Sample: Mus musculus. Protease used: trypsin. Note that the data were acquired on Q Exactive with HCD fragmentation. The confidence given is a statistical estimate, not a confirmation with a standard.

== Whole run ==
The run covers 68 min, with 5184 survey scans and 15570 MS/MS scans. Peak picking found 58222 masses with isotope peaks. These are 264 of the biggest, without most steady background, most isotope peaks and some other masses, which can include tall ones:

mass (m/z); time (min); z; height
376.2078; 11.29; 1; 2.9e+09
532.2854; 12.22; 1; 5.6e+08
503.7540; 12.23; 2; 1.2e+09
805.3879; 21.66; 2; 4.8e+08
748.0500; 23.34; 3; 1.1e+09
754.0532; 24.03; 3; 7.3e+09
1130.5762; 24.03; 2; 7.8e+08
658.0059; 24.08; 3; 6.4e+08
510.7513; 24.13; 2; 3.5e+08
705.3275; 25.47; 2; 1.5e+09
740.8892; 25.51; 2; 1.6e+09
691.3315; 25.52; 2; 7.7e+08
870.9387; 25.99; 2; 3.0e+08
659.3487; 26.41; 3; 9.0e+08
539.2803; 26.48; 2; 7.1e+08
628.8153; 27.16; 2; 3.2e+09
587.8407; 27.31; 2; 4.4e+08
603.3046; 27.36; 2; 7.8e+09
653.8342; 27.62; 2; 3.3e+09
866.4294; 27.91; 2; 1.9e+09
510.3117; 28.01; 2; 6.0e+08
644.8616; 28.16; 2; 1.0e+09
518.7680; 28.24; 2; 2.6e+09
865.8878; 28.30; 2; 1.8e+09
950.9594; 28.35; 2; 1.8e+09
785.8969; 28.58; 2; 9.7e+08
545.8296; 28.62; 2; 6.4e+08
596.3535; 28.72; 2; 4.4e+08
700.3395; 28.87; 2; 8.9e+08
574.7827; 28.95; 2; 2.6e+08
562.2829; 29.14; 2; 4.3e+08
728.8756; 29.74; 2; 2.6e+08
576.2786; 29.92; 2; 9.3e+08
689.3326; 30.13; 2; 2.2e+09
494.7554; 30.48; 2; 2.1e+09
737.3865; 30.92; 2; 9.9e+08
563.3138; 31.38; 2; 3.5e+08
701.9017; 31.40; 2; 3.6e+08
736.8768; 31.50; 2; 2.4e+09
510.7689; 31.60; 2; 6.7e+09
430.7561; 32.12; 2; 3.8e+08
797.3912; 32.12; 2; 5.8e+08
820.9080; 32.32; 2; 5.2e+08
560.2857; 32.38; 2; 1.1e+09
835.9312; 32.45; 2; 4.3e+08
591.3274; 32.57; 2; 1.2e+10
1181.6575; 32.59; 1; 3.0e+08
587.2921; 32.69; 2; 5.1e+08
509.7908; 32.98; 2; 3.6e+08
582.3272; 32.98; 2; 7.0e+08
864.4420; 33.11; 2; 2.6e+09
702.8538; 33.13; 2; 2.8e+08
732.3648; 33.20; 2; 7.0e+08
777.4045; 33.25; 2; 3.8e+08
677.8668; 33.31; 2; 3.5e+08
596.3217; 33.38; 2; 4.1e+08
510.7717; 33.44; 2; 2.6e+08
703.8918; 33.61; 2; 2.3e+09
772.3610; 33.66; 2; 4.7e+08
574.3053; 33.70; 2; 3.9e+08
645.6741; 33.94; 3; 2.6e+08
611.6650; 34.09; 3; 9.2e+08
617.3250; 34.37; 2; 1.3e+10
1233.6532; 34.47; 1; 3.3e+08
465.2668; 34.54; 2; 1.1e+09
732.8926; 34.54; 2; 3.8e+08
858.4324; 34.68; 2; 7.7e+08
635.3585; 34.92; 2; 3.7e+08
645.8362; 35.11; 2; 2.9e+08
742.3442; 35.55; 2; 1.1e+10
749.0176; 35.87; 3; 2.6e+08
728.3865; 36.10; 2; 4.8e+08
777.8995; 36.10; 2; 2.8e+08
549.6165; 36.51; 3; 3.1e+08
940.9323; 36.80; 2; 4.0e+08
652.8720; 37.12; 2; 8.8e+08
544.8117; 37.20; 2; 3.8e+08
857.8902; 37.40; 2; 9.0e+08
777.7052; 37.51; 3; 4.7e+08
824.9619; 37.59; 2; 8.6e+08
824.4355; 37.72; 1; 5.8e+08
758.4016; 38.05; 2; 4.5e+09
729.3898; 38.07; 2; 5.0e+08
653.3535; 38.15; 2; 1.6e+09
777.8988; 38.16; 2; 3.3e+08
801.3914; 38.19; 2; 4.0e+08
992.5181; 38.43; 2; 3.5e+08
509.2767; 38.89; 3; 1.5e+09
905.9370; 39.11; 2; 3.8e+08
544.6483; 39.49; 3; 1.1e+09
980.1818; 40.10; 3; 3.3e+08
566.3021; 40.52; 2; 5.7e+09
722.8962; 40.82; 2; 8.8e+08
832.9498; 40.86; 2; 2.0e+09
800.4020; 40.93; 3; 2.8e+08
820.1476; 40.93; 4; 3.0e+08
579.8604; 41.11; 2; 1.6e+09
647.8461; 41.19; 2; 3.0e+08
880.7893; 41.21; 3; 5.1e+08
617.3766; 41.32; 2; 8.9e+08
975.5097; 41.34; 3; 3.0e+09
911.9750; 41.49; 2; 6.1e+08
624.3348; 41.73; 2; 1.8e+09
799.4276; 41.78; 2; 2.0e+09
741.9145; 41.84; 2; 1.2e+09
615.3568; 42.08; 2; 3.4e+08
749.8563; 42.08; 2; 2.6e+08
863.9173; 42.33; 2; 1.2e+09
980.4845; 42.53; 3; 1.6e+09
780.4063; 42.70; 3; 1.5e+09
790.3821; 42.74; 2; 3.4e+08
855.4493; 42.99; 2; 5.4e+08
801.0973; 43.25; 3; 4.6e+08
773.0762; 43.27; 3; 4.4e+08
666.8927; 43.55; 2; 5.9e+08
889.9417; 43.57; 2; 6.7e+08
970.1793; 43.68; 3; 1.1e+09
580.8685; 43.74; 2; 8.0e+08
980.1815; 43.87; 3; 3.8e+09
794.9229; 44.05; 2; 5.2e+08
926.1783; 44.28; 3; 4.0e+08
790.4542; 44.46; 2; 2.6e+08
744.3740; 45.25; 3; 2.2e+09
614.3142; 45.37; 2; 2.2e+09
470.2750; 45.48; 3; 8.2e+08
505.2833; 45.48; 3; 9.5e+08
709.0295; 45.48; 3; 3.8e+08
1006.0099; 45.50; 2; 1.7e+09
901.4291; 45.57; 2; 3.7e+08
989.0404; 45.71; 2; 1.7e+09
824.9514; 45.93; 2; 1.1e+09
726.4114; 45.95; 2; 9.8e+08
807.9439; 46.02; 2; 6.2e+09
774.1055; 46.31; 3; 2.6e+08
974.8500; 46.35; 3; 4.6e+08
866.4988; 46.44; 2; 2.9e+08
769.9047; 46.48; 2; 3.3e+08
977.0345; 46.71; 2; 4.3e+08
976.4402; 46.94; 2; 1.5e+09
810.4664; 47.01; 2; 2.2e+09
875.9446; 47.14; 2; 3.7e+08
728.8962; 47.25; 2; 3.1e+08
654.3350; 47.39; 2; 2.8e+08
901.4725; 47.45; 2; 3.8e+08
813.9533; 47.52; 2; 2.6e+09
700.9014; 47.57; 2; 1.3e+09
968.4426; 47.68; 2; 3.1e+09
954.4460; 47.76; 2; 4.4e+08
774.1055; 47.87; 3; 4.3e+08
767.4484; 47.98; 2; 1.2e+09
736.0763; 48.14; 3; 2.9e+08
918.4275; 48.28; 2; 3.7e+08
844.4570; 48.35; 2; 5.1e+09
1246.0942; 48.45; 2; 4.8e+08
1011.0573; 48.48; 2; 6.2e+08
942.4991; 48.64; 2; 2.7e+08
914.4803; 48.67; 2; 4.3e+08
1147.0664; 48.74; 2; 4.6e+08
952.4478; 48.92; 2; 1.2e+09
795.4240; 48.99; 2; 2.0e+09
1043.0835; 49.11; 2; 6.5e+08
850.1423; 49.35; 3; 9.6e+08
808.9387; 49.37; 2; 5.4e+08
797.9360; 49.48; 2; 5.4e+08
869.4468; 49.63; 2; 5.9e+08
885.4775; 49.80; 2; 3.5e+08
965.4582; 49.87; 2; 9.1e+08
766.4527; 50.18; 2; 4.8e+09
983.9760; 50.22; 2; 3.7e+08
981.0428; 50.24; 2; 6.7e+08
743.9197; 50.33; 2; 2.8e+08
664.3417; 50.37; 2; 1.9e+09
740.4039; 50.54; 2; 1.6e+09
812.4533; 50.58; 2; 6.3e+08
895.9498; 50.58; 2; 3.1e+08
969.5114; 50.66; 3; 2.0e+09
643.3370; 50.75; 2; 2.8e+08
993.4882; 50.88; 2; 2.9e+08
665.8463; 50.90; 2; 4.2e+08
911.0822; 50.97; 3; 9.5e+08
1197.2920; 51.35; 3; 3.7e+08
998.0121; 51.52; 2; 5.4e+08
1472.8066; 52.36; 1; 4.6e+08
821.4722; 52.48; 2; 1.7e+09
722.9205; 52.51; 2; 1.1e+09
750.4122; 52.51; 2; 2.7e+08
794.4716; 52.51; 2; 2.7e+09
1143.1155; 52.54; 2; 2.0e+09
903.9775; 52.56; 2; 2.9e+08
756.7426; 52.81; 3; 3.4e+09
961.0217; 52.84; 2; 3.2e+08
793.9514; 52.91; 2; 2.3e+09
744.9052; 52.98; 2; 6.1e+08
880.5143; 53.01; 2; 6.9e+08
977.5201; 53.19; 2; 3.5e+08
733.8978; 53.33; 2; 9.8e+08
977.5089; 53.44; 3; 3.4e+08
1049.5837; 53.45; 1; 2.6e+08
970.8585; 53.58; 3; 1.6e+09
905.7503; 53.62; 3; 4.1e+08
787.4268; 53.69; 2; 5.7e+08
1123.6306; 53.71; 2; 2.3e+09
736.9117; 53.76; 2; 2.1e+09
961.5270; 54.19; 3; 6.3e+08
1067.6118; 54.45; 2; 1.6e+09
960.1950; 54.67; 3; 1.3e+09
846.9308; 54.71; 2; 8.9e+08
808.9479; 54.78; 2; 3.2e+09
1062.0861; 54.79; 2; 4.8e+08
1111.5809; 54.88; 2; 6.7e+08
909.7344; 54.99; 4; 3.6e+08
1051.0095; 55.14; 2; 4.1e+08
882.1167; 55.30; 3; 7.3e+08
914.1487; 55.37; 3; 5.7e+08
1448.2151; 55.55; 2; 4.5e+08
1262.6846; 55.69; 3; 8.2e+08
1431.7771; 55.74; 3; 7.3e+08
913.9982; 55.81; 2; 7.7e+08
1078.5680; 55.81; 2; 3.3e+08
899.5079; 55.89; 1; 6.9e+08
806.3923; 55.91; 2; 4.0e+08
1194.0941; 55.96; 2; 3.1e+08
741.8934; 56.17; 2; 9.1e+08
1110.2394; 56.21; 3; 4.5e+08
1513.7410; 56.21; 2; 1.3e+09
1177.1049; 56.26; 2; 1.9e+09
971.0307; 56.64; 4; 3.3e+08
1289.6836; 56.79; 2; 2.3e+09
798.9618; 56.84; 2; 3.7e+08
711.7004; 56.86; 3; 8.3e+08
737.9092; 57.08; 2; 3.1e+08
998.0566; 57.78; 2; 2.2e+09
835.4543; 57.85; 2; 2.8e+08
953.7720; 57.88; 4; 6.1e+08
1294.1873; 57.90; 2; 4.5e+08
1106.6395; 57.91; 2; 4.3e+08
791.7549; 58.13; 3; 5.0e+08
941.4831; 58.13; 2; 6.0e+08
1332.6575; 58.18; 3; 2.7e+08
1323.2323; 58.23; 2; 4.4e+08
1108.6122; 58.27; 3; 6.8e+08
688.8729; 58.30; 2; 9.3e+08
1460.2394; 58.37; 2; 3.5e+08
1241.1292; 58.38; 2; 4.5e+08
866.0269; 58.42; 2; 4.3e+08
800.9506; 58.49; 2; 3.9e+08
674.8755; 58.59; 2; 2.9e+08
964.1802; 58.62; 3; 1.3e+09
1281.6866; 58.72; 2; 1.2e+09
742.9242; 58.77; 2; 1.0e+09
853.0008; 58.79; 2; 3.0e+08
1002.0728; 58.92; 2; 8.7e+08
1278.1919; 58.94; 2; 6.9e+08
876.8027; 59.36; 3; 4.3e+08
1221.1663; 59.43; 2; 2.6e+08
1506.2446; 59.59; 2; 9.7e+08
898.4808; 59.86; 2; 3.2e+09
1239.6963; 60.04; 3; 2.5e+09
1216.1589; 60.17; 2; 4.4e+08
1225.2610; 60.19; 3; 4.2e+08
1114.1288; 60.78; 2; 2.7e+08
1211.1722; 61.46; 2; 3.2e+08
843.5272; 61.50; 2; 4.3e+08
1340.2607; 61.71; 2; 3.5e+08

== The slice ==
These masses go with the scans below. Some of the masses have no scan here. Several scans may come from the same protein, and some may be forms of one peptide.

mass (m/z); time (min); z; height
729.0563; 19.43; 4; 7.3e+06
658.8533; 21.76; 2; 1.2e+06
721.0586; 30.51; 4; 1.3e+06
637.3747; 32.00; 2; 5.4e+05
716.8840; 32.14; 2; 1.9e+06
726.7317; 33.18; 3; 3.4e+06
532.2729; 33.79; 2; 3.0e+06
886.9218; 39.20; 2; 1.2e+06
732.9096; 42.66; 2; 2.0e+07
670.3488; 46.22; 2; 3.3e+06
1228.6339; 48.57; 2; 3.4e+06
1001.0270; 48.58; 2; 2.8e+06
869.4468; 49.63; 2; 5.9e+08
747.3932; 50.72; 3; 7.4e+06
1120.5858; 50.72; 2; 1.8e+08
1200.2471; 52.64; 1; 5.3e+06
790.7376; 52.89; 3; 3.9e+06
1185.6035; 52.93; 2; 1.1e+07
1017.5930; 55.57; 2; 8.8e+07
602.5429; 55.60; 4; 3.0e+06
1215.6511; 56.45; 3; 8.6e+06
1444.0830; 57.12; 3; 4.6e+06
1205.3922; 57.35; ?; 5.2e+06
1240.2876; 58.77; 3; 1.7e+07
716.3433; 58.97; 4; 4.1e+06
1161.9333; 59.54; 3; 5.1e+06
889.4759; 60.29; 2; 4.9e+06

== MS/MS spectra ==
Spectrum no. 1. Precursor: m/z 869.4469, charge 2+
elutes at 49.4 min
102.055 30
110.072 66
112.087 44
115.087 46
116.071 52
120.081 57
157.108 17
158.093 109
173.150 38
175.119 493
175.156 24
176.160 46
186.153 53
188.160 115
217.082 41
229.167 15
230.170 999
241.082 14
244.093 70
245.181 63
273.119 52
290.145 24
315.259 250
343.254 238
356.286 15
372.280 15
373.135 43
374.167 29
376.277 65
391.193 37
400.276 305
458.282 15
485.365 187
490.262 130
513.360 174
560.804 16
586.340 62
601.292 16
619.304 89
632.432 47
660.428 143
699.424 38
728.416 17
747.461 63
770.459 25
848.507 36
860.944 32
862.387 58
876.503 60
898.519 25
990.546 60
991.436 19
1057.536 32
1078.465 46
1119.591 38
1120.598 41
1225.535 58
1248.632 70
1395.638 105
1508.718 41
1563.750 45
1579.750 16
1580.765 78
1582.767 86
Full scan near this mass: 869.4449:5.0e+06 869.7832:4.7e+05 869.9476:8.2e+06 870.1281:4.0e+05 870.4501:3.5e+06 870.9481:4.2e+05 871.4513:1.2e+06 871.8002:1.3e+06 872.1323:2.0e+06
Peak annotations: immonium E 102.055, immonium R-NH3 112.087, immonium F 120.081, y1-H2O 157.108, y1-NH3 158.093, y1 175.119, SE internal 217.082, tag ion 230.170, EN internal 244.093, y2-NH3 273.119, y2 290.145, a1 315.259, b1 343.254, a2 372.280, ENE internal 373.135, y3-NH3 374.167, y3 391.193, b2 400.276, a3 485.365, y4 490.262, b3 513.360, y5-H2O 601.292, y5 619.304, a4 632.432, b4 660.428, b5 747.461, a6 848.507, y7 862.387, b6 876.503, b7 990.546, y8 991.436, y9 1078.465, b8 1119.591, b8 13C 1120.598, y10 1225.535, b9 1248.632, y12 1395.638
Top candidate: (+229.16)-IGIFSENEEVTDR (99%)
From: Sarcoplasmic/endoplasmic reticulum calcium ATPase 1 (Atp2a1, Q8R429)

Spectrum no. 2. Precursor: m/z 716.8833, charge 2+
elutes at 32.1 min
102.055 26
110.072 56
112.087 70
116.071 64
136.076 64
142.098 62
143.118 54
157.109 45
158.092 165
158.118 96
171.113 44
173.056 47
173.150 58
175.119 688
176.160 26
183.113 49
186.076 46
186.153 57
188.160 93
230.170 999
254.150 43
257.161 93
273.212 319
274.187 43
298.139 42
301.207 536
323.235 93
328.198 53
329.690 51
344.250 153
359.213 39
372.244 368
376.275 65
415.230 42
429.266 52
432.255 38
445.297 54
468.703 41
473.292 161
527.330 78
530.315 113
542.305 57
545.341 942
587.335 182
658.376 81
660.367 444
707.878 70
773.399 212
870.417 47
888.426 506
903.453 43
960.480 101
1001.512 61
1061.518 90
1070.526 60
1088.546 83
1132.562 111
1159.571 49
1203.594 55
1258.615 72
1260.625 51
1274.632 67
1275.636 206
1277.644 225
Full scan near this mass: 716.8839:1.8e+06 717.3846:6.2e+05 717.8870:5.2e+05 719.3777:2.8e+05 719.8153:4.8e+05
Peak annotations: immonium R-NH3 112.087, AV-CO internal 143.118, y1-H2O 157.109, y1-NH3 158.092, AV internal 171.113, y1 175.119, tag ion 230.170, y2-NH3 257.161, a1 273.212, y2 274.187, b1 301.207, y3-NH3 328.198, a2 344.250, b2 372.244, y4-NH3 415.230, y4 432.255, a3 445.297, b3 473.292, y5-H2O 527.330, b4 530.315, y5 545.341, b5 587.335, b6 658.376, y6 660.367, p-H2O++ 707.878, b7 773.399, b8-H2O 870.417, b8 888.426, y9 903.453, y10 960.480, b9 1001.512, y11 1061.518, b10-H2O 1070.526, b10 1088.546, y12 1132.562, b11 1159.571
Top candidate: (+229.16)-AATGGADDLSAVR (99%)
From: FHF complex subunit HOOK-interacting protein 1B (Fhip1b, Q3U2I3)

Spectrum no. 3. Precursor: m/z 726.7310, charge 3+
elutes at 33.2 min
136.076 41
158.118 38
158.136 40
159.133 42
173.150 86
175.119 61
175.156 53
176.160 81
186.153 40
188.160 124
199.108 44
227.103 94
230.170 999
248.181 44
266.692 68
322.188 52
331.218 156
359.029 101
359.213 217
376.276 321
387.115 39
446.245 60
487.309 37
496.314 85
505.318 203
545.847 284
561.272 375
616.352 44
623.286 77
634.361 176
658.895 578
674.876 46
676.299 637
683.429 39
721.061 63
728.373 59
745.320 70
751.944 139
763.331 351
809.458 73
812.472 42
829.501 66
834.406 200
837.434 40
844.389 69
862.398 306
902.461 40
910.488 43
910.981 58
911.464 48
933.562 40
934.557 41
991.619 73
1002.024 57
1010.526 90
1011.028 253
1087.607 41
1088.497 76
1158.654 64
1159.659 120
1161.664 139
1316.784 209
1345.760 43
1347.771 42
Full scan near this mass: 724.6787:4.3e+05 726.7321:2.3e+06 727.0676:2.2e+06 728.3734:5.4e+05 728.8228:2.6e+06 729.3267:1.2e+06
Peak annotations: PE-CO internal 199.108, PE internal 227.103, tag ion 230.170, a1 331.218, b1 359.213, y1 376.276, b2 446.245, y2-H2O 487.309, y4++ 496.314, y2 505.318, y5++ 545.847, b3 561.272, y3-H2O 616.352, y3 634.361, y7++ 658.895, b4 676.299, PEVK(+229.16) internal 683.429, p-NH3+++ 721.061, b5-H2O 745.320, y9++ 751.944, b5 763.331, y10++ 809.458, PEVK(+229.16)E internal 812.472, a6 834.406, b11++ 837.434, b6-H2O 844.389, b6 862.398, y12++ 910.488, y4 991.619, b8 1088.497, y7 1316.784
Top candidate: (+229.16)-ESN(+0.98)DSVPEVK(+229.16)EEK(+229.16) (99%)
From: Hydroxysteroid dehydrogenase-like protein 2 (Hsdl2, Q2TPA8)

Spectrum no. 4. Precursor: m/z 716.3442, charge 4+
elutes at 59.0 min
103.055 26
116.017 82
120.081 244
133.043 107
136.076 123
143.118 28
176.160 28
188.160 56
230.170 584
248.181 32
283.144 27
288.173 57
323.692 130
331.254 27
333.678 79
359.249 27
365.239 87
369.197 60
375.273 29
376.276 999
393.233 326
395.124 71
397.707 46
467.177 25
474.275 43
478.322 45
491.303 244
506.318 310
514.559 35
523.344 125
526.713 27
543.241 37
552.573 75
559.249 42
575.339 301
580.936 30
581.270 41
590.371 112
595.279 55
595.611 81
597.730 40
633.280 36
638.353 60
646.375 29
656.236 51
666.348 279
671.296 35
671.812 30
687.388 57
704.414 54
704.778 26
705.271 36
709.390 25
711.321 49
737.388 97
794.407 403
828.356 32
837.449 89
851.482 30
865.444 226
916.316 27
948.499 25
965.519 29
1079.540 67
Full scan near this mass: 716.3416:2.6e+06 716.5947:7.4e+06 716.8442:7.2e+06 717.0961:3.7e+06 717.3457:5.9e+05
Peak annotations: immonium F 120.081, immonium C(cam) 133.043, immonium Y 136.076, tag ion 230.170, y1-NH3 359.249, a1 365.239, y1 376.276, b1 393.233, NLE(+37.95) internal 395.124, y2-NH3 474.275, a2 478.322, y2 491.303, b2 506.318, y3 590.371, a3 638.353, b3 666.348, y9-NH3++ 671.812, y4-NH3 687.388, y4 704.414, a4 709.390, b4 737.388, b5 794.407, a6 837.449, y5 851.482, b6 865.444, y6-NH3 948.499, y6 965.519, b8 1079.540
Top candidate: (+229.16)-YLC(+57.02)AGAVDFYNNLENFNVDK(+229.16) plus a calcium ion in place of two protons (+37.947 Da), site not determined (90%)
From: Glycogen [starch] synthase, muscle (Gys1, Q9Z1E4)

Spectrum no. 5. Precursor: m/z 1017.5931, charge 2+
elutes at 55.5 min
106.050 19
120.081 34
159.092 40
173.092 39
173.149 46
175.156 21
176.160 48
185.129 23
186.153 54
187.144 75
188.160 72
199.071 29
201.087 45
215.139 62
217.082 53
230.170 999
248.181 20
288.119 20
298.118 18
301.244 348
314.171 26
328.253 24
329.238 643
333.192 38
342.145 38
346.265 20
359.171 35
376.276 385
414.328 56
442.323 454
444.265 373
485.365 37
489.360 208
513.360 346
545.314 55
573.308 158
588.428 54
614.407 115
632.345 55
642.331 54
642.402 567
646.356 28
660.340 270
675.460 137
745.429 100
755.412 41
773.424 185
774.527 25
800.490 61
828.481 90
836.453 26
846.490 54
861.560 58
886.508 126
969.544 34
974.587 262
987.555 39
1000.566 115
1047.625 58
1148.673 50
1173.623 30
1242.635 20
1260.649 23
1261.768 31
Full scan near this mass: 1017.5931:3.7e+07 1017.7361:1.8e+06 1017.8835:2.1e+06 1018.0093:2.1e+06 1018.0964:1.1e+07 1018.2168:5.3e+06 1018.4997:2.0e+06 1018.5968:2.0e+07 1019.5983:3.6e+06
Peak annotations: LT-CO internal 187.144, Q(+0.98)S-H2O internal 199.071, LT internal 215.139, Q(+0.98)S internal 217.082, tag ion 230.170, TGE internal 288.119, a1 301.244, b1 329.238, y1 376.276, b2 444.265, y2 489.360, a3 545.314, b3 573.308, y3 588.428, a4 632.345, b4-H2O 642.331, b4 660.340, y4 675.460, a5 745.429, b5-H2O 755.412, b5 773.424, y5 774.527, y6 861.560, b6 886.508, b7-H2O 969.544, b7 987.555, y8 1047.625, y9 1148.673, b9 1173.623, b10-H2O 1242.635, b10 1260.649
Top candidate: (+229.16)-VDQ(+0.98)SILTGESVSVIK(+229.16) (99%)
From: Sarcoplasmic/endoplasmic reticulum calcium ATPase 1 (Atp2a1, Q8R429) (or a close relative)

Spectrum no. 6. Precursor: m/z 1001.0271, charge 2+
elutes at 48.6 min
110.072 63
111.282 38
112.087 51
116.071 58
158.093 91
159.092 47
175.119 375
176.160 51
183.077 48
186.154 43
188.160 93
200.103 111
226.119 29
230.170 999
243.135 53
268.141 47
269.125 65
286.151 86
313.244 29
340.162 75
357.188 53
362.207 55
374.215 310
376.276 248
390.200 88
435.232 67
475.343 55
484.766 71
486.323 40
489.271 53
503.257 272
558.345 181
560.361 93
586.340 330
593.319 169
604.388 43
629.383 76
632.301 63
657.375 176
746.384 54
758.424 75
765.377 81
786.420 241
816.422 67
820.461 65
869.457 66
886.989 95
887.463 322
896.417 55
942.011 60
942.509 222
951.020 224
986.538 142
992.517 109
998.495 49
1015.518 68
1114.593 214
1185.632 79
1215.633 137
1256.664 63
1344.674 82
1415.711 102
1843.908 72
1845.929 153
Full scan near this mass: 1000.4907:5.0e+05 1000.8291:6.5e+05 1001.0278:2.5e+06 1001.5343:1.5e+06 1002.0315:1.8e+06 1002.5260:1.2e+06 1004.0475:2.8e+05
Peak annotations: immonium R-NH3 112.087, y1-NH3 158.093, y1 175.119, QA internal 200.103, tag ion 230.170, LE internal 243.135, y2-NH3 286.151, y3-NH3 357.188, y3 374.215, y8-H2O++ 435.232, y4 503.257, a2 558.345, b2 586.340, b8++ 593.319, a3 629.383, y5 632.301, b3 657.375, a4 758.424, b4 786.420, y7 816.422, b5-H2O 869.457, b5 887.463, b6 986.538, p-NH3++ 992.517, y9-NH3 998.495, y9 1015.518, b7 1114.593, b8 1185.632, y11 1215.633, b9 1256.664, y12 1344.674, y13 1415.711
Top candidate: (+229.16)-QK(+100.02)AETVQAALEEAQR (90%)
From: Laminin subunit beta-2 (Lamb2, Q61292)

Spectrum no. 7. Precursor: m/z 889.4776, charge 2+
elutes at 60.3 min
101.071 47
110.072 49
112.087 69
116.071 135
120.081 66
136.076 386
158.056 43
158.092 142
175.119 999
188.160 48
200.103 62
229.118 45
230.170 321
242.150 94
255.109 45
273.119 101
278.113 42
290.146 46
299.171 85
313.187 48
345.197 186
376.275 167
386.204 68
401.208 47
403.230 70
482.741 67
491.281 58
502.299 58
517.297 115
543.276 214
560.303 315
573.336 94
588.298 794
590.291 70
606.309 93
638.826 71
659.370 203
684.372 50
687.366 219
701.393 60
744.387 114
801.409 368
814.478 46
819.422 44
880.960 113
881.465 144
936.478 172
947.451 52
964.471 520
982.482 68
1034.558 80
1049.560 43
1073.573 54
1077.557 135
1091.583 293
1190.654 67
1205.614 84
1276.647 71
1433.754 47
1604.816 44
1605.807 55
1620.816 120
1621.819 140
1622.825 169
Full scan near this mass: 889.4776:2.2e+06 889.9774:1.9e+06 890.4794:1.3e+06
Peak annotations: -
Top candidate: unidentified

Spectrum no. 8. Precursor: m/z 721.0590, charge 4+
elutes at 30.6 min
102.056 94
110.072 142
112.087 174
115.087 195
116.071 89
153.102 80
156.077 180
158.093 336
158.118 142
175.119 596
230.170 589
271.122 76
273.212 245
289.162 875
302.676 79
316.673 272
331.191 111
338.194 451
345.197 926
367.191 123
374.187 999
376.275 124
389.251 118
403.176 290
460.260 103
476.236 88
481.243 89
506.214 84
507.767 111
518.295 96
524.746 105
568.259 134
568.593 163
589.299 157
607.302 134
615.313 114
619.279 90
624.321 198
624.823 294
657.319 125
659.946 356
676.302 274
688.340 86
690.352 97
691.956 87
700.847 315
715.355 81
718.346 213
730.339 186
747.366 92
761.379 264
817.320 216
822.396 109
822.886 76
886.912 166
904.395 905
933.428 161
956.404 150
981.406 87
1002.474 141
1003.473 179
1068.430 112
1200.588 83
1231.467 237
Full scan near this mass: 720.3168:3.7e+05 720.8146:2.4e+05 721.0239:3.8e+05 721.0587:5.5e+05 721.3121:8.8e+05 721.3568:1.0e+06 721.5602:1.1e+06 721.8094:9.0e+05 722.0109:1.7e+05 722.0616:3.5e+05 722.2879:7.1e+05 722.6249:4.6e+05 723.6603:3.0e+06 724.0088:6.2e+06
Peak annotations: immonium R-NH3 112.087, y1-NH3 158.093, y1 175.119, tag ion 230.170, y3 289.162, b3++ 316.673, b1 345.197, b4++ 374.187, MRD internal 403.176, b2 476.236, b7++ 507.767, b12+++ 568.259, b12+++ 13C 568.593, b3-NH3 615.313, y6 619.279, b9-NH3++ 657.319, b14+++ 659.946, y7 676.302, b4-NH3 730.339, b4 747.366, y9 904.395
Top candidate: (+229.16)-DMRDPAVC(+57.02)RPC(+57.02)DC(+57.02)DPMGSQDGGR (99%)
From: Laminin subunit beta-2 (Lamb2, Q61292)

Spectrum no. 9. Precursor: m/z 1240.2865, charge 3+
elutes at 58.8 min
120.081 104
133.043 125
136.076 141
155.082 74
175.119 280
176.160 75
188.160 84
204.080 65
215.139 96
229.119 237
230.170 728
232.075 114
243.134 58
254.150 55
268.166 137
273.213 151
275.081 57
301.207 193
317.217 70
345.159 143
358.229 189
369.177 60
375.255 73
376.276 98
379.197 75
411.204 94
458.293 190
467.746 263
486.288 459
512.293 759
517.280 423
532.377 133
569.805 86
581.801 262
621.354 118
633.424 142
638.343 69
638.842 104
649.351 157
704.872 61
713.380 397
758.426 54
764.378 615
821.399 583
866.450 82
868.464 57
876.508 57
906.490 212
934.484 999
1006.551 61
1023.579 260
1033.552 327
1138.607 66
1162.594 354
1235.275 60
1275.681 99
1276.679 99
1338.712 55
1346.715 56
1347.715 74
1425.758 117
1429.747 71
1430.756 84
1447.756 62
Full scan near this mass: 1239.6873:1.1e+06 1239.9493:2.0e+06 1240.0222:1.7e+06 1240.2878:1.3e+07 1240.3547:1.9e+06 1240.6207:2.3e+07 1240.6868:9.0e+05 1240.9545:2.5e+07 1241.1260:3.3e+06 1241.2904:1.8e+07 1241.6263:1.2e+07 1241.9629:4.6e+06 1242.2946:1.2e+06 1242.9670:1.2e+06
Peak annotations: immonium F 120.081, immonium C(cam) 133.043, immonium Y 136.076, C(+57.02)A-CO internal 204.080, TI internal 215.139, VE internal 229.119, tag ion 230.170, C(+57.02)A internal 232.075, EL internal 243.134, a1 273.213, C(+57.02)N internal 275.081, b1 301.207, IC(+57.02)A internal 345.159, b2 358.229, a3 458.293, b3 486.288, y7++ 512.293, y8++ 569.805, a4 621.354, b4 649.351, y11++ 713.380, b5 764.378, b6 821.399, y6 876.508, a7 906.490, b7 934.484, y7-NH3 1006.551, y7 1023.579, b8 1033.552, y8 1138.607, b9 1162.594, b10 1275.681, b10 13C 1276.679, y10 1338.712, b11 1346.715, b11 13C 1347.715, y11 1425.758, b12-H2O 1429.747, b12-H2O 13C 1430.756, b12 1447.756
Top candidate: (+229.16)-AGQYDGLVELATIC(+57.02)ALC(+57.02)NDSSLDFNETK(+229.16)GV (99%)
From: Sarcoplasmic/endoplasmic reticulum calcium ATPase 1 (Atp2a1, Q8R429)

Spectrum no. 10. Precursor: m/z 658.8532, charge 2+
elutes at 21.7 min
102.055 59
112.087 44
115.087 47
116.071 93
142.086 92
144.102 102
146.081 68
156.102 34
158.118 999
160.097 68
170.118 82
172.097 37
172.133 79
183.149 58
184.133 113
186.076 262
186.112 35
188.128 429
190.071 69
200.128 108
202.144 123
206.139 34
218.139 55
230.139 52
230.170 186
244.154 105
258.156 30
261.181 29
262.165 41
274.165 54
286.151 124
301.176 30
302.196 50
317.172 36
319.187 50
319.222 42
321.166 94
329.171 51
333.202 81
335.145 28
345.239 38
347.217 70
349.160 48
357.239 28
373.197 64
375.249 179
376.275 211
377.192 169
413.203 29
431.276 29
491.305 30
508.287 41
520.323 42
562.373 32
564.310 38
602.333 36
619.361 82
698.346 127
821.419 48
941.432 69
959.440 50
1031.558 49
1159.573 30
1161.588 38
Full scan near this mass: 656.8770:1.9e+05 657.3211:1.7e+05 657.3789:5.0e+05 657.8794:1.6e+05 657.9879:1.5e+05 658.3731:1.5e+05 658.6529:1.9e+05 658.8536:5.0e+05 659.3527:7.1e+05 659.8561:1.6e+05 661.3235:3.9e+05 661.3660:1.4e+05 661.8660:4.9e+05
Peak annotations: a1 102.055, immonium R-NH3 112.087, tag ion 230.170, a2 258.156, b2 286.151, y1 376.275, y2 491.305, y3-NH3 602.333, y3 619.361, b6 698.346, y5 821.419, b8 941.432, y7 1031.558
Top candidate: (+42.01)-SRPLSDQDK(+229.16) (99%)
From: Glycogen phosphorylase, muscle form (Pygm, Q9WUB3)

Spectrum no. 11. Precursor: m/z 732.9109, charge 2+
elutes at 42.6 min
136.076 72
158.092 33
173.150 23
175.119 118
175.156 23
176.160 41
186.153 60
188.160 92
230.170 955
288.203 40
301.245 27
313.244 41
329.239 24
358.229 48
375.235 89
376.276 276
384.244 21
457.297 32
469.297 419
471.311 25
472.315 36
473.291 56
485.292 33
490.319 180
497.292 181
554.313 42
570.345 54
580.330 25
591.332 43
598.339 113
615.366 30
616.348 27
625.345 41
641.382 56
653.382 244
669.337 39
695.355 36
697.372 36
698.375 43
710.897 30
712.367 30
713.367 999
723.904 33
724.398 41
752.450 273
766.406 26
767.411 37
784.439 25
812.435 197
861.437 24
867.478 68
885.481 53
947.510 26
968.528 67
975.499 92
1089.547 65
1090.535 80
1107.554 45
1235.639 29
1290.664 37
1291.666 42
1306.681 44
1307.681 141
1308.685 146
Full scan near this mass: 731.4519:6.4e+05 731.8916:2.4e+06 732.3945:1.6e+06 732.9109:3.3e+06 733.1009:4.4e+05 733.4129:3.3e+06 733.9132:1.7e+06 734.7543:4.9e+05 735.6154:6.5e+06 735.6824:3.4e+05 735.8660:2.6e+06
Peak annotations: immonium Y 136.076, tag ion 230.170, y1 376.276, a3 469.297, y2-NH3 473.291, y2 490.319, b3 497.292, a4 570.345, b4-H2O 580.330, b4 598.339, y3 653.382, b5-H2O 695.355, b5 713.367, p-H2O++ 723.904, p-NH3++ 724.398, y4 752.450, a6 784.439, b6 812.435, y5 867.478, a7 947.510, y6 968.528, b7 975.499, b8 1089.547
Top candidate: (+229.16)-D(-18.01)GLTDVYNK(+229.16) (85%) or something unlisted (15%)
From: Acetyl-CoA acetyltransferase, mitochondrial (Acat1, Q8QZT1)

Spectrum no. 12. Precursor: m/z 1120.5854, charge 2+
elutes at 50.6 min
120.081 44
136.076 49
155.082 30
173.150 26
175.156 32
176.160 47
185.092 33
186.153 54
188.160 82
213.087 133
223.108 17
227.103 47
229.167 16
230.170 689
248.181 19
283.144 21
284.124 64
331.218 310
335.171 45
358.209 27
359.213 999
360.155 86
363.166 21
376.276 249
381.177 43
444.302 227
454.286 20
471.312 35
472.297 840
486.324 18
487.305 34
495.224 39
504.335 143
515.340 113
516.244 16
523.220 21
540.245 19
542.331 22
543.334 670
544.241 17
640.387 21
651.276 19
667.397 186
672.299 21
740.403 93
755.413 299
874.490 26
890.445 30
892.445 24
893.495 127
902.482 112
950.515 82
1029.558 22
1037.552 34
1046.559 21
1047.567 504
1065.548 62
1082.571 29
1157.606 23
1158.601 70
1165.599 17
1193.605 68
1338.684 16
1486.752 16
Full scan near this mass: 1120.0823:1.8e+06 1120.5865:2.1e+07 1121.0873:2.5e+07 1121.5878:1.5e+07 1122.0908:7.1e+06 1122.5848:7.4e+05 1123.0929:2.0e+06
Peak annotations: immonium F 120.081, immonium Y 136.076, PG internal 155.082, PD-CO internal 185.092, PD internal 213.087, PE internal 227.103, tag ion 230.170, APD internal 284.124, a1 331.218, b1 359.213, PDF internal 360.155, y1 376.276, PGPE internal 381.177, a2 444.302, b2-H2O 454.286, b2 472.297, y2-H2O 486.324, y2-NH3 487.305, y2 504.335, a3 515.340, PDFY internal 523.220, b3 543.334, PGPEY internal 544.241, b4 640.387, PDFYQ internal 651.276, y3 667.397, PGPEYQ internal 672.299, b5 755.413, a6 874.490, y5 893.495, b6 902.482, y6 950.515, y7-H2O 1029.558, a7 1037.552, y7 1047.567, b7 1065.548, y8-H2O 1157.606, y8-NH3 1158.601, b8 1193.605, y9 1338.684
Top candidate: (+229.16)-ELAPDFYQPGPEYQK(+229.16) (99%)
From: Junctophilin-2 (Jph2, Q9ET78)

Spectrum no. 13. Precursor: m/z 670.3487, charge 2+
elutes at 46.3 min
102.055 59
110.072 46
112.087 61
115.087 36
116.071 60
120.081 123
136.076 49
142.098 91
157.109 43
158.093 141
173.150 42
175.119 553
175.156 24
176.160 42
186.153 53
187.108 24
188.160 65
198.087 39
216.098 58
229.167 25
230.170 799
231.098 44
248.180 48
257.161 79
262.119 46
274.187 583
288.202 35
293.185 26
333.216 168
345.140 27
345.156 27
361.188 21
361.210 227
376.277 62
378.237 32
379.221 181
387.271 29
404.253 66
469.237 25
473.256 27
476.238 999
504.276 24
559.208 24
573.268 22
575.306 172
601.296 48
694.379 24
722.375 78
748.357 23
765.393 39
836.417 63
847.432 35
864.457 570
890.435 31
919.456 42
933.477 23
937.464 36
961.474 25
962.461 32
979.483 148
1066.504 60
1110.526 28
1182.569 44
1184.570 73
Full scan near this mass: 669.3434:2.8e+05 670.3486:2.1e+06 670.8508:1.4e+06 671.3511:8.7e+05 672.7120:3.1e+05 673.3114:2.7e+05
Peak annotations: immonium E 102.055, immonium R-NH3 112.087, immonium F 120.081, y1-H2O 157.109, y1-NH3 158.093, y1 175.119, NT-H2O internal 198.087, NT internal 216.098, tag ion 230.170, TE internal 231.098, y2-NH3 257.161, FN internal 262.119, y2 274.187, a1 333.216, NTE internal 345.140, VFN internal 361.188, b1 361.210, b2 476.238, y4 504.276, b3 575.306, y5-NH3 601.296, a4 694.379, b4 722.375, y6-NH3 748.357, y6 765.393, b5 836.417, y7-NH3 847.432, y7 864.457, b6-H2O 919.456, b6 937.464, y8-H2O 961.474, y8-NH3 962.461, y8 979.483, b7 1066.504
Top candidate: (+229.16)-MN(+0.98)VFNTEVR (99%)
From: Sarcoplasmic/endoplasmic reticulum calcium ATPase 1 (Atp2a1, Q8R429)

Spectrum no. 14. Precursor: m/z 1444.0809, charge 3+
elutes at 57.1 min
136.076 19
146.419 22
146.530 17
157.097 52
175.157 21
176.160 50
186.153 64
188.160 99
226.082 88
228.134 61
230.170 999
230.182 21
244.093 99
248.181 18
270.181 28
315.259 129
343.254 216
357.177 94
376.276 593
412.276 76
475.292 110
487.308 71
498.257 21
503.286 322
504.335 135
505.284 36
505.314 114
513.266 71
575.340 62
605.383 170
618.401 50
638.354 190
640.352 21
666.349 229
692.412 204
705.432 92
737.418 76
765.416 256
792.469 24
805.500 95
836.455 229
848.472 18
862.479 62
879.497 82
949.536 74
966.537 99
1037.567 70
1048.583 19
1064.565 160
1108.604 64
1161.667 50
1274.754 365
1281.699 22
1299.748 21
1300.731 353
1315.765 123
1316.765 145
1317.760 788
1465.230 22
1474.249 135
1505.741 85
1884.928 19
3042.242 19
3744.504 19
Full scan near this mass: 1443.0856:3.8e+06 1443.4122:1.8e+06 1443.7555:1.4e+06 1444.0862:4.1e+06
Peak annotations: -
Top candidate: no confident match

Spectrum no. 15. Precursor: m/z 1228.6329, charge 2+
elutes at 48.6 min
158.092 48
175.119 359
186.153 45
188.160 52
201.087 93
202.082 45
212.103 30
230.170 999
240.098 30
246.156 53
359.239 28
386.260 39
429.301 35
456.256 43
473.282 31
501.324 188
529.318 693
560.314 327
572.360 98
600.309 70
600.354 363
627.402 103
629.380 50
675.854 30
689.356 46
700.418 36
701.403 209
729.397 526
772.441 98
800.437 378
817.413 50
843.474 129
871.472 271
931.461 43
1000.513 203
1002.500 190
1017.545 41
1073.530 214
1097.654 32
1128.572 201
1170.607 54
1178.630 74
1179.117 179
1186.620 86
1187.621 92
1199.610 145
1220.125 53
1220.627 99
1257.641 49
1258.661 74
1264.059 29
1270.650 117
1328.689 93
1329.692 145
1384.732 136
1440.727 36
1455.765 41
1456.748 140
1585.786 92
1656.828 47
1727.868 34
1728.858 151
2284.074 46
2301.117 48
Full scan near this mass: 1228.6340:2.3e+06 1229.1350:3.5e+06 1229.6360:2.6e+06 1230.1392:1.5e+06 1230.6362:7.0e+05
Peak annotations: y1-NH3 158.092, y1 175.119, AE internal 201.087, SN internal 202.082, tag ion 230.170, y2 246.156, y3 359.239, y4-NH3 456.256, y4 473.282, a2 501.324, b2 529.318, y5 560.314, a3 572.360, b3 600.354, y6 689.356, a4 701.403, b4 729.397, a5 772.441, b5 800.437, y7 817.413, a6 843.474, b6 871.472, y8 931.461, b7 1000.513, y9 1002.500, y10 1073.530, b8 1128.572, y11 1186.620, y11 13C 1187.621, b9 1199.610, p-NH3++ 1220.125, p-NH3++ 13C 1220.627, y12 1257.641, b10 1270.650, y13 1328.689, y13 13C 1329.692, y14 1456.748, y15 1585.786, y16 1656.828, y17 1727.868
Top candidate: (+229.16)-AK(+100.02)AEAAEQAALAANQESNIAR (90%)
From: Junctophilin-2 (Jph2, Q9ET78)

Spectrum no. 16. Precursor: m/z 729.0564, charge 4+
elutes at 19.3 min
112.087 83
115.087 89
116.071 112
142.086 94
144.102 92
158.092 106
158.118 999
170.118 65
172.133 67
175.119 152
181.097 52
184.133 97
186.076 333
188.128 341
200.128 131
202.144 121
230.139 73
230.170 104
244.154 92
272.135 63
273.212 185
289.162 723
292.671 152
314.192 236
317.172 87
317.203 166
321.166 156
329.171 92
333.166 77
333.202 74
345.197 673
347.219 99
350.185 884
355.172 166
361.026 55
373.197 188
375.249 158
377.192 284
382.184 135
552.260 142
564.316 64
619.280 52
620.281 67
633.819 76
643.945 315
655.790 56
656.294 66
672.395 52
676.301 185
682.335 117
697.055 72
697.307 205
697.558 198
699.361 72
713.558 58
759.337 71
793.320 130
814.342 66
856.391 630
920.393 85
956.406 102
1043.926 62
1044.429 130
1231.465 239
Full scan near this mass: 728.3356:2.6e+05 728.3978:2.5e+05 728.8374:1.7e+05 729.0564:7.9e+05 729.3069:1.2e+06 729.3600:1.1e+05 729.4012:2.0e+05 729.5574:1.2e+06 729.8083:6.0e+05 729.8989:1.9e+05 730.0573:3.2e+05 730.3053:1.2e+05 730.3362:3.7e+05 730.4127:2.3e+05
Compared with scan 8, this peptide measures about 31.99 Da heavier. Recurring here: that scan's b1, y1, y3, y6 and y7.
Peak annotations: immonium R-NH3 112.087, y1-NH3 158.092, y1 175.119, tag ion 230.170, y3-NH3 272.135, y3 289.162, a1 317.203, b1 345.197, b4++ 382.184, y6 619.280, y7 676.301, b4-CH4SO 699.361, y8-CH4SO 759.337, y9-CH4SO 856.391, y9 920.393
Top candidate: (+229.16)-DM(+15.99)RDPAVC(+57.02)RPC(+57.02)DC(+57.02)DPM(+15.99)GSQDGGR (90%)
From: Laminin subunit beta-2 (Lamb2, Q61292)

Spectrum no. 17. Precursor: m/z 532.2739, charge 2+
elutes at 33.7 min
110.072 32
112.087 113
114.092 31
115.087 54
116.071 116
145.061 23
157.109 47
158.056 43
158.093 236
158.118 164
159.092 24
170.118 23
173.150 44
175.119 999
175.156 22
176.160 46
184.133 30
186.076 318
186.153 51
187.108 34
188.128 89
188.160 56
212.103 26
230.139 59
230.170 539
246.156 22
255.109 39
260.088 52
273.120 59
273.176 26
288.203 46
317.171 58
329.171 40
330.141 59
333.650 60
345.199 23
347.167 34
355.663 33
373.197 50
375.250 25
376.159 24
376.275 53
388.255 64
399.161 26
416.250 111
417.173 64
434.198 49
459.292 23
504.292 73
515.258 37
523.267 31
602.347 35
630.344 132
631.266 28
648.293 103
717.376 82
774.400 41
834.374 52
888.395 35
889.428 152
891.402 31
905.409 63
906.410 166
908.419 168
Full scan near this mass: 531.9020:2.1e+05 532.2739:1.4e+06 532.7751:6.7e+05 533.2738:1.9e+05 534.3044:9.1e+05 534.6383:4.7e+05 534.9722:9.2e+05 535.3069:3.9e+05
Peak annotations: immonium R-NH3 112.087, SG internal 145.061, y1-H2O 157.109, y1-NH3 158.093, immonium W 159.092, y1 175.119, VS internal 187.108, tag ion 230.170, SGN(+0.98) internal 260.088, y2-NH3 273.120, y3-NH3 330.141, y3 347.167, a1 388.255, b1 416.250, y4-NH3 417.173, y4 434.198, y5-H2O 515.258, p-H2O++ 523.267, a3 602.347, b3 630.344, y6-NH3 631.266, y6 648.293, b4 717.376, b5 774.400, b6 889.428
Top candidate: (+229.16)-WDVSGN(+0.98)R (98%)
From: Bifunctional glutamate/proline--tRNA ligase (Eprs1, Q8CGC7)

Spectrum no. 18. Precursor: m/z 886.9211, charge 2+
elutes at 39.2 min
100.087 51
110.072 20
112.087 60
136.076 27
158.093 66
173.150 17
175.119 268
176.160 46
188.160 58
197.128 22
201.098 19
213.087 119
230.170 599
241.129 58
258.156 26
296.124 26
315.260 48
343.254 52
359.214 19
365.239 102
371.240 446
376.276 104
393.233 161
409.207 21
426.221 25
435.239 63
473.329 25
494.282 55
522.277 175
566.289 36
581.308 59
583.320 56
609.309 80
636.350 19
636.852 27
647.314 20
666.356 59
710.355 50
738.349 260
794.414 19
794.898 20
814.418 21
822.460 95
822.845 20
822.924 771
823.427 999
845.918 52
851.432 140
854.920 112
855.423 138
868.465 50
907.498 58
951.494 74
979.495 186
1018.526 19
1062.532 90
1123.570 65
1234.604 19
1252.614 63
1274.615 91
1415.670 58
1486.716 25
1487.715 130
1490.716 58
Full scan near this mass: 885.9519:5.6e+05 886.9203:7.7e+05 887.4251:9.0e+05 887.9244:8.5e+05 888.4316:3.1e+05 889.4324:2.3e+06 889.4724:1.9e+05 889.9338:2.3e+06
Peak annotations: immonium R-NH3 112.087, immonium Y 136.076, y1-NH3 158.093, y1 175.119, tag ion 230.170, y2-CH4SO 258.156, a1 365.239, y3-CH4SO 371.240, b1 393.233, y3 435.239, a2 494.282, b2 522.277, a3 581.308, y5-CH4SO 583.320, b3 609.309, y5 647.314, a4 710.355, b4 738.349, b5 851.432, p-CH4SO++ 854.920, p-CH4SO++ 13C 855.423, a6 951.494, b6 979.495, b7-CH4SO 1062.532, b9-CH4SO 1274.615
Top candidate: (+229.16)-YESELQM(+15.99)PDIM(+15.99)R (99%)
From: N-alpha-acetyltransferase 30 (Naa30, Q8CES0)

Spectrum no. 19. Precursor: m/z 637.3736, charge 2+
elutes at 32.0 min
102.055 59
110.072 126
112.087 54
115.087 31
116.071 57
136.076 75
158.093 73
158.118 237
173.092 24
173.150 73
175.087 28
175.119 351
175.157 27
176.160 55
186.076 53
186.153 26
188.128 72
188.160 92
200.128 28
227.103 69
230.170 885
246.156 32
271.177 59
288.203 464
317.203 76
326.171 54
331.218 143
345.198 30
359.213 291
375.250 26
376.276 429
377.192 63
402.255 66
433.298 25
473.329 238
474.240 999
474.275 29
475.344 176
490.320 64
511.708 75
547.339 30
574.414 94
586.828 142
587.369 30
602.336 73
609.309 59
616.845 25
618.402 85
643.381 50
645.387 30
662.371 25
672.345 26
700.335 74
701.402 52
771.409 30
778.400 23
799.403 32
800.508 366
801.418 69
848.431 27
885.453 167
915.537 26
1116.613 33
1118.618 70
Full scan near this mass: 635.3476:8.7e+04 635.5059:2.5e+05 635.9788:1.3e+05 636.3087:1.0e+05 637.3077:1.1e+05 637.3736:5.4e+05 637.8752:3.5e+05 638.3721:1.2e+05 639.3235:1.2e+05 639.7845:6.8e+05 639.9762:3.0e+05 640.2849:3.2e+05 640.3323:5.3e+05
Peak annotations: immonium E 102.055, tag ion 230.170, PEV internal 326.171, a1 331.218, b1 359.213, y1 376.276, b2 474.240, y2 475.344, y3 574.414, a4 672.345, b4 700.335, a5 771.409, b5 799.403, y5 800.508, y6 915.537
Top candidate: (+229.16)-EDPEVVK(+229.16) (98%)
From: Transforming growth factor beta receptor type 3 (Tgfbr3, O88393)

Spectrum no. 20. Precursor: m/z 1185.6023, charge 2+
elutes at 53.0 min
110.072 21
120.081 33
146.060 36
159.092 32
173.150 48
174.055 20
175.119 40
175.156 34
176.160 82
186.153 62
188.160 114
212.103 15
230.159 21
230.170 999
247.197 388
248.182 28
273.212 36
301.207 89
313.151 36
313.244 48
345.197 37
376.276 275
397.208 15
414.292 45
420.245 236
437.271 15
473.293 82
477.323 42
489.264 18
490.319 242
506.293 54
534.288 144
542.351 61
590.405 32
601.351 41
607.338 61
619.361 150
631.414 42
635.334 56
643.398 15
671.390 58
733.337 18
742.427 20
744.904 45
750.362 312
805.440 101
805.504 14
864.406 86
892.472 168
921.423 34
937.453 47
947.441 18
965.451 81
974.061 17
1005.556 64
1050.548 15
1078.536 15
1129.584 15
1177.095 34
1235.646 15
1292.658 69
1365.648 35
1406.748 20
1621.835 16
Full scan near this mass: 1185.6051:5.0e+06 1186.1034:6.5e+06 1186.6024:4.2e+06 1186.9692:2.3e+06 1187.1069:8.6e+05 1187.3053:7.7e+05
Peak annotations: immonium W 159.092, tag ion 230.170, y1 376.276, b1 420.245, y2-NH3 473.293, y2 490.319, a2 506.293, b2 534.288, y3-H2O 601.351, a3 607.338, y3 619.361, b3 635.334, b4-NH3 733.337, y11-H2O++ 744.904, b4 750.362, y4 805.440, b5 864.406, y5 892.472, a6 937.453, b6-H2O 947.441, b6 965.451, y6 1005.556, a7 1050.548, b7 1078.536, p-NH3++ 1177.095, y8 1235.646, y9 1292.658, b10 1365.648
Top candidate: (+229.16)-W(+3.99)NTDNTLGTEISWENK(+229.16) (90%)
From: Non-selective voltage-gated ion channel VDAC3 (Vdac3, Q60931)

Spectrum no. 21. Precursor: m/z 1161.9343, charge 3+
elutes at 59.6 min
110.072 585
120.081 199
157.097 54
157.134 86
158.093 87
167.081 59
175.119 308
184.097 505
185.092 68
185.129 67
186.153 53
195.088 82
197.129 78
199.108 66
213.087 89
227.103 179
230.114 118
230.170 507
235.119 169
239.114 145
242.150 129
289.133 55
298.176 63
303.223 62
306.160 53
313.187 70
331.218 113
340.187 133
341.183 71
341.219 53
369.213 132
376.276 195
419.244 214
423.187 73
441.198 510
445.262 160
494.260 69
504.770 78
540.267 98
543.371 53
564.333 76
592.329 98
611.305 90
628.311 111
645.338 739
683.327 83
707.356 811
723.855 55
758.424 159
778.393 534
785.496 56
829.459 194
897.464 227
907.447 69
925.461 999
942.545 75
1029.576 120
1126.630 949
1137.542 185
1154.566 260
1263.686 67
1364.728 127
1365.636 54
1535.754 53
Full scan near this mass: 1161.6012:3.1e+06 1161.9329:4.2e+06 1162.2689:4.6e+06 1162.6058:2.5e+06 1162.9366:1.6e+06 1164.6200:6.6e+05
Peak annotations: immonium H 110.072, immonium F 120.081, PS-CO internal 157.097, AI-CO internal 157.134, y1-NH3 158.093, PS-H2O internal 167.081, y1 175.119, PS internal 185.092, AI internal 185.129, PE-CO internal 199.108, PD internal 213.087, PE internal 227.103, tag ion 230.170, HP internal 235.119, TH internal 239.114, IQ internal 242.150, y2-NH3 289.133, PSL internal 298.176, a1 303.223, y2 306.160, AIQ internal 313.187, b1 331.218, IPE internal 340.187, PSLA internal 369.213, y3 419.244, PDK(+100.02) internal 441.198, b2 445.262, PDK(+100.02)V internal 540.267, a3 564.333, b3 592.329, PDK(+100.02)VA internal 611.305, y5-NH3 628.311, y5 645.338, b9++ 683.327, b4 707.356, b10-H2O++ 723.855, y6 758.424, b5 778.393, y7 829.459, a6 897.464, b6-H2O 907.447, b6 925.461, y8 942.545, y9 1029.576, y10 1126.630, b8 1137.542, y11 1263.686, y12 1364.728, b11 1535.754
Top candidate: (+229.16)-TNFDAFPDK(+100.02)VAIQLNDTHPSLAIPELMR with an M+1 precursor (90%)
From: Glycogen phosphorylase, muscle form (Pygm, Q9WUB3)

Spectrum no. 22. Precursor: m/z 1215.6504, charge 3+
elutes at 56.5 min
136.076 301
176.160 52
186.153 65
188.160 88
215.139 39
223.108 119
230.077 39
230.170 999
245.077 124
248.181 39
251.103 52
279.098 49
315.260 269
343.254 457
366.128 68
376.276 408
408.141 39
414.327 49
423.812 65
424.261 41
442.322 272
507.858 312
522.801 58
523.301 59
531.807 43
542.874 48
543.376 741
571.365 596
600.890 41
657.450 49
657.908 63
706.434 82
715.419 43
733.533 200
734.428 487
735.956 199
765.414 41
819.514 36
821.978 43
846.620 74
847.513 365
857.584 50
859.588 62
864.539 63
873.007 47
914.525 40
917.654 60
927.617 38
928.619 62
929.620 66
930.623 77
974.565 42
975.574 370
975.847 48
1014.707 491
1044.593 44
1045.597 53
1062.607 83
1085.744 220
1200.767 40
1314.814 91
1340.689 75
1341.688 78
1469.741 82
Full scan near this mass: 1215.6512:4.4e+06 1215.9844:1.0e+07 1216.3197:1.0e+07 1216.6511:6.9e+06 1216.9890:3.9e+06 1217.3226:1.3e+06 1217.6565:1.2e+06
Peak annotations: immonium Y 136.076, IT internal 215.139, SY-CO internal 223.108, ND internal 230.077, tag ion 230.170, DE internal 245.077, SY internal 251.103, YD internal 279.098, a1 315.260, b1 343.254, SYD internal 366.128, y1 376.276, YDE internal 408.141, a2 414.327, y3++ 423.812, b2 442.322, y5++ 507.858, y6++ 543.376, b3 571.365, y7++ 600.890, y8++ 657.908, a4 706.434, y2 733.533, b4 734.428, y10++ 735.956, a5 819.514, y12++ 821.978, y3 846.620, b5 847.513, y4 917.654, b6 975.574, y5 1014.707, b7-H2O 1044.593, b7-H2O 13C 1045.597, b7 1062.607, y6 1085.744, y7 1200.767, y8 1314.814, b9 1340.689, b9 13C 1341.688, b10 1469.741
Top candidate: (+229.16)-IVEYLQSYDEITAM(+15.99)TGDGVNDAPALK(+229.16)K(+229.16) (99%)
From: Sarcoplasmic/endoplasmic reticulum calcium ATPase 1 (Atp2a1, Q8R429)

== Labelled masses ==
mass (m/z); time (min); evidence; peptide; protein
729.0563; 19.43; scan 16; (+229.16)-DM(+15.99)RDPAVC(+57.02)RPC(+57.02)DC(+57.02)DPM(+15.99)GSQDGGR; Lamb2
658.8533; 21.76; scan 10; (+42.01)-SRPLSDQDK(+229.16); Pygm
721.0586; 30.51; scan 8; (+229.16)-DMRDPAVC(+57.02)RPC(+57.02)DC(+57.02)DPMGSQDGGR; Lamb2
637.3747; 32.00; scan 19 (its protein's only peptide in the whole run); (+229.16)-EDPEVVK(+229.16); Tgfbr3 (rests on one peptide)
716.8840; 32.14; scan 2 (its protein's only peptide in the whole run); (+229.16)-AATGGADDLSAVR; Fhip1b (rests on one peptide)
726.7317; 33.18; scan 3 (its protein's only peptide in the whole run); (+229.16)-ESN(+0.98)DSVPEVK(+229.16)EEK(+229.16); Hsdl2 (rests on one peptide)
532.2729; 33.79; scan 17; (+229.16)-WDVSGN(+0.98)R; Eprs1
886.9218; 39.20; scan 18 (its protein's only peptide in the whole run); (+229.16)-YESELQM(+15.99)PDIM(+15.99)R; Naa30 (rests on one peptide)
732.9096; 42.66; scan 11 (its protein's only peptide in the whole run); (+229.16)-D(-18.01)GLTDVYNK(+229.16); Acat1 (rests on one peptide)
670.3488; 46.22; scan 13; (+229.16)-MN(+0.98)VFNTEVR; Atp2a1
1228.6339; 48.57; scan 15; (+229.16)-AK(+100.02)AEAAEQAALAANQESNIAR; Jph2
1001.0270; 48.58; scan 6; (+229.16)-QK(+100.02)AETVQAALEEAQR; Lamb2
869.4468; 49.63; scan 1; (+229.16)-IGIFSENEEVTDR; Atp2a1
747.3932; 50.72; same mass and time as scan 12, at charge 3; (+229.16)-ELAPDFYQPGPEYQK(+229.16); Jph2
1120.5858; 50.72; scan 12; (+229.16)-ELAPDFYQPGPEYQK(+229.16); Jph2
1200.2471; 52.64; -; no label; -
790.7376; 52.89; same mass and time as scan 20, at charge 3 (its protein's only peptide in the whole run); (+229.16)-W(+3.99)NTDNTLGTEISWENK(+229.16); Vdac3 (rests on one peptide)
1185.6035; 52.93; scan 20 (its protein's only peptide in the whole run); (+229.16)-W(+3.99)NTDNTLGTEISWENK(+229.16); Vdac3 (rests on one peptide)
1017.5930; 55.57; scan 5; (+229.16)-VDQ(+0.98)SILTGESVSVIK(+229.16); Atp2a1 (or a close relative)
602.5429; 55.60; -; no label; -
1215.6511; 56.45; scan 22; (+229.16)-IVEYLQSYDEITAM(+15.99)TGDGVNDAPALK(+229.16)K(+229.16); Atp2a1
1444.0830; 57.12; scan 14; no label; -
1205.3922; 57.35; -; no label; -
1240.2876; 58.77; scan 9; (+229.16)-AGQYDGLVELATIC(+57.02)ALC(+57.02)NDSSLDFNETK(+229.16)GV; Atp2a1
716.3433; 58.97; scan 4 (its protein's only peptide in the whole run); (+229.16)-YLC(+57.02)AGAVDFYNNLENFNVDK(+229.16) with a calcium ion in place of two protons (+37.947 Da); the site is not settled; Gys1 (rests on one peptide)
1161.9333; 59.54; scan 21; (+229.16)-TNFDAFPDK(+100.02)VAIQLNDTHPSLAIPELMR with an M+1 precursor; Pygm
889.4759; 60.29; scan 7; no label; -

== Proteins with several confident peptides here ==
- Scans 1, 5, 9, 13 and 22: 5 peptides of Sarcoplasmic/endoplasmic reticulum calcium ATPase 1 (Atp2a1, Q8R429). These scans cover residues 175-189, 404-433, 452-460, 639-651 and 687-713 of its 994 residues. 1 of the peptides could also come from a close relative.
- Scans 6, 8 and 16: 2 peptides of Laminin subunit beta-2 (Lamb2, Q61292). These scans cover residues 403-425 and 1603-1617 of its 1799 residues.
- Scans 10 and 21: 2 peptides of Glycogen phosphorylase, muscle form (Pygm, Q9WUB3). These scans cover residues 2-10 and 325-352 of its 842 residues.
- Scans 12 and 15: 2 peptides of Junctophilin-2 (Jph2, Q9ET78). These scans cover residues 390-410 and 415-429 of its 696 residues.